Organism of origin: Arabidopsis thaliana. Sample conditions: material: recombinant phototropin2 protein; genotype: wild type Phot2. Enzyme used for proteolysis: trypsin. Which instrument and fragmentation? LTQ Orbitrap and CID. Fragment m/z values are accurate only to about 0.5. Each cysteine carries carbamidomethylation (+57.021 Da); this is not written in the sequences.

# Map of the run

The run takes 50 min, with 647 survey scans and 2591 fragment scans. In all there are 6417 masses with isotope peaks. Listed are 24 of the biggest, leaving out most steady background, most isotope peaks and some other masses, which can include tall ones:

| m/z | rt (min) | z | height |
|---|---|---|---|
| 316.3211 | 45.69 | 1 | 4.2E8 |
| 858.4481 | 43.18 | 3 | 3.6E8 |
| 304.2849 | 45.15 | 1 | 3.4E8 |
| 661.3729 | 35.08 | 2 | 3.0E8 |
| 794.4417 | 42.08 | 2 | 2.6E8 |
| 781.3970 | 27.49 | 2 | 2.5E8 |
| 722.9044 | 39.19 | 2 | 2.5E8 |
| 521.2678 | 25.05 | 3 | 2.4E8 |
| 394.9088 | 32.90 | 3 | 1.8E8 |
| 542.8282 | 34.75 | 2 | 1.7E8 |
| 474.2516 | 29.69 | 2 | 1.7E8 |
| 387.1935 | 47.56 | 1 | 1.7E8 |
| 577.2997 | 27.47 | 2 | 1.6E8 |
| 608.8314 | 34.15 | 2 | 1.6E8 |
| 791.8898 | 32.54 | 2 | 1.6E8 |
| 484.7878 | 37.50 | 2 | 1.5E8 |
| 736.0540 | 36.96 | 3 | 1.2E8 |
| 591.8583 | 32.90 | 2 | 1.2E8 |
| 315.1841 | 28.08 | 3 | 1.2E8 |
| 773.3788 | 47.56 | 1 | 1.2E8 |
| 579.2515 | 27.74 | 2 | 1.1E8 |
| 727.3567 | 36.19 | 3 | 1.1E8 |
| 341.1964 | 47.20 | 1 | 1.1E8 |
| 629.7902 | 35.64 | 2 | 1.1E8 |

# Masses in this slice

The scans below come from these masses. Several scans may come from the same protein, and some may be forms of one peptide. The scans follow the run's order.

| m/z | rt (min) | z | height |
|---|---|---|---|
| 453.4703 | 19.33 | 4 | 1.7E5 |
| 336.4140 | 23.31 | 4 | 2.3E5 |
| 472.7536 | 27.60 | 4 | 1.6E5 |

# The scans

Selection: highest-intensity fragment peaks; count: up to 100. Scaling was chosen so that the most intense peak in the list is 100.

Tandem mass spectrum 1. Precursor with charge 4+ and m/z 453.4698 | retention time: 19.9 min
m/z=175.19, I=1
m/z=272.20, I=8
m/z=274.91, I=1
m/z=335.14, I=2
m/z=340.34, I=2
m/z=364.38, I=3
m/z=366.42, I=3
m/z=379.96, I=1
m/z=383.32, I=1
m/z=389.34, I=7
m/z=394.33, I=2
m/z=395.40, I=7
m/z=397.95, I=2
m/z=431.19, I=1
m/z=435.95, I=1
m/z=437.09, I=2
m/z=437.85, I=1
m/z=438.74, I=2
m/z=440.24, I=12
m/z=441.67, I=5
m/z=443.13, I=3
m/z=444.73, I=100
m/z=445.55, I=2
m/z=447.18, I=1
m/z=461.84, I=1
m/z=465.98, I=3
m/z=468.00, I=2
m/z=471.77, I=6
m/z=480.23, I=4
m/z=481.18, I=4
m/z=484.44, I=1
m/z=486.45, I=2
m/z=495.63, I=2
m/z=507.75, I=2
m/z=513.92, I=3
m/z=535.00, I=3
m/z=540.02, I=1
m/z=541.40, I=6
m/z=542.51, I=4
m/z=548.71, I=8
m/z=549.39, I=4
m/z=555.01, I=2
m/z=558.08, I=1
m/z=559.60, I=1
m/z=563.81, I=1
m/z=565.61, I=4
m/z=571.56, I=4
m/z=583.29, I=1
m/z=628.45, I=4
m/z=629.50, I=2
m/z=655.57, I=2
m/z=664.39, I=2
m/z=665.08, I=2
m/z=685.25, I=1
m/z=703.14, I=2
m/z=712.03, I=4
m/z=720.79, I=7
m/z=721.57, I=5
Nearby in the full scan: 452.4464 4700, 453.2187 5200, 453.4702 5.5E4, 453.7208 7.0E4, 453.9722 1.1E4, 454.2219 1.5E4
Peak annotations: no assignments
Putative peptide: not identified

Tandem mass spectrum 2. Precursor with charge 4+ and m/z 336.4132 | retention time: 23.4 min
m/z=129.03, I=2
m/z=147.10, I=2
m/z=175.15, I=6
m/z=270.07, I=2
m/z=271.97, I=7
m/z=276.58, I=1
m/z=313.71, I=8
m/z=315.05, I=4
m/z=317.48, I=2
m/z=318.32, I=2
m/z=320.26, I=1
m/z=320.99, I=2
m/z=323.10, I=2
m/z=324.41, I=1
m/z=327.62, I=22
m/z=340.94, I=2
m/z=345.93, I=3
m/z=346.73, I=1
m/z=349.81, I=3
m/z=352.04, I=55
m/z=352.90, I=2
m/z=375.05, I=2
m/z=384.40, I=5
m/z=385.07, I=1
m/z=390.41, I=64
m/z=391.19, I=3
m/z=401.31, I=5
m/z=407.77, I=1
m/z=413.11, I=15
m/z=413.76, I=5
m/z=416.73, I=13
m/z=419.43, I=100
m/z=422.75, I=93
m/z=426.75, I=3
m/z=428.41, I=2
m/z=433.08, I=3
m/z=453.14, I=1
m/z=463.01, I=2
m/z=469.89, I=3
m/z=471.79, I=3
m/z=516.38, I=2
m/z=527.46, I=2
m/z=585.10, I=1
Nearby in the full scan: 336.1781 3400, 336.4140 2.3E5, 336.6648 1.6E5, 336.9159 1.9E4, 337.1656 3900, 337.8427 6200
Peak annotations:
y2 175.15
b5^2+ 327.62
Putative peptide: FKDFDIIECGV
P(correct): 35%

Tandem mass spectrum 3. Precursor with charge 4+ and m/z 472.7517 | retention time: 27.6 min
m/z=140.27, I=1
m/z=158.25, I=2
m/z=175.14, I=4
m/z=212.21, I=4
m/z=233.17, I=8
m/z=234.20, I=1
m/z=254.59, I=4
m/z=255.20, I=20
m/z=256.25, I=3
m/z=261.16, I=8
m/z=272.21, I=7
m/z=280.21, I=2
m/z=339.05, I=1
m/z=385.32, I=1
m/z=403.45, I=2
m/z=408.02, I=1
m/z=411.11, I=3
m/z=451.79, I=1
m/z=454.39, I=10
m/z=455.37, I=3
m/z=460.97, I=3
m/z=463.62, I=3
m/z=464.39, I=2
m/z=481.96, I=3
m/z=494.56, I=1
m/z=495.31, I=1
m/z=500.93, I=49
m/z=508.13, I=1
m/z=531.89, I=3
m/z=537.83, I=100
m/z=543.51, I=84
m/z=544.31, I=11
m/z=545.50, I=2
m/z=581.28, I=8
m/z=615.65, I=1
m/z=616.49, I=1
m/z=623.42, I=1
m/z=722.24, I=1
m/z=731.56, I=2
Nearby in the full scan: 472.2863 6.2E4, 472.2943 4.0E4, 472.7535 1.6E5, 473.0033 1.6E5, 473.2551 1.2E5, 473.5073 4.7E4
Peak annotations: no assignments
Putative peptide: no confident match

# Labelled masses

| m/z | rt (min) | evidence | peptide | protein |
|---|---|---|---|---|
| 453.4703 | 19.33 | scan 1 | unknown | - |
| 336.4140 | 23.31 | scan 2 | FKDFDIIECGV (only a guess) | ADP-ribosyl cyclase/cyclic ADP-ribose hydrolase (A0A866WN22), if the peptide is right |
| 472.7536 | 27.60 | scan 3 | unknown | - |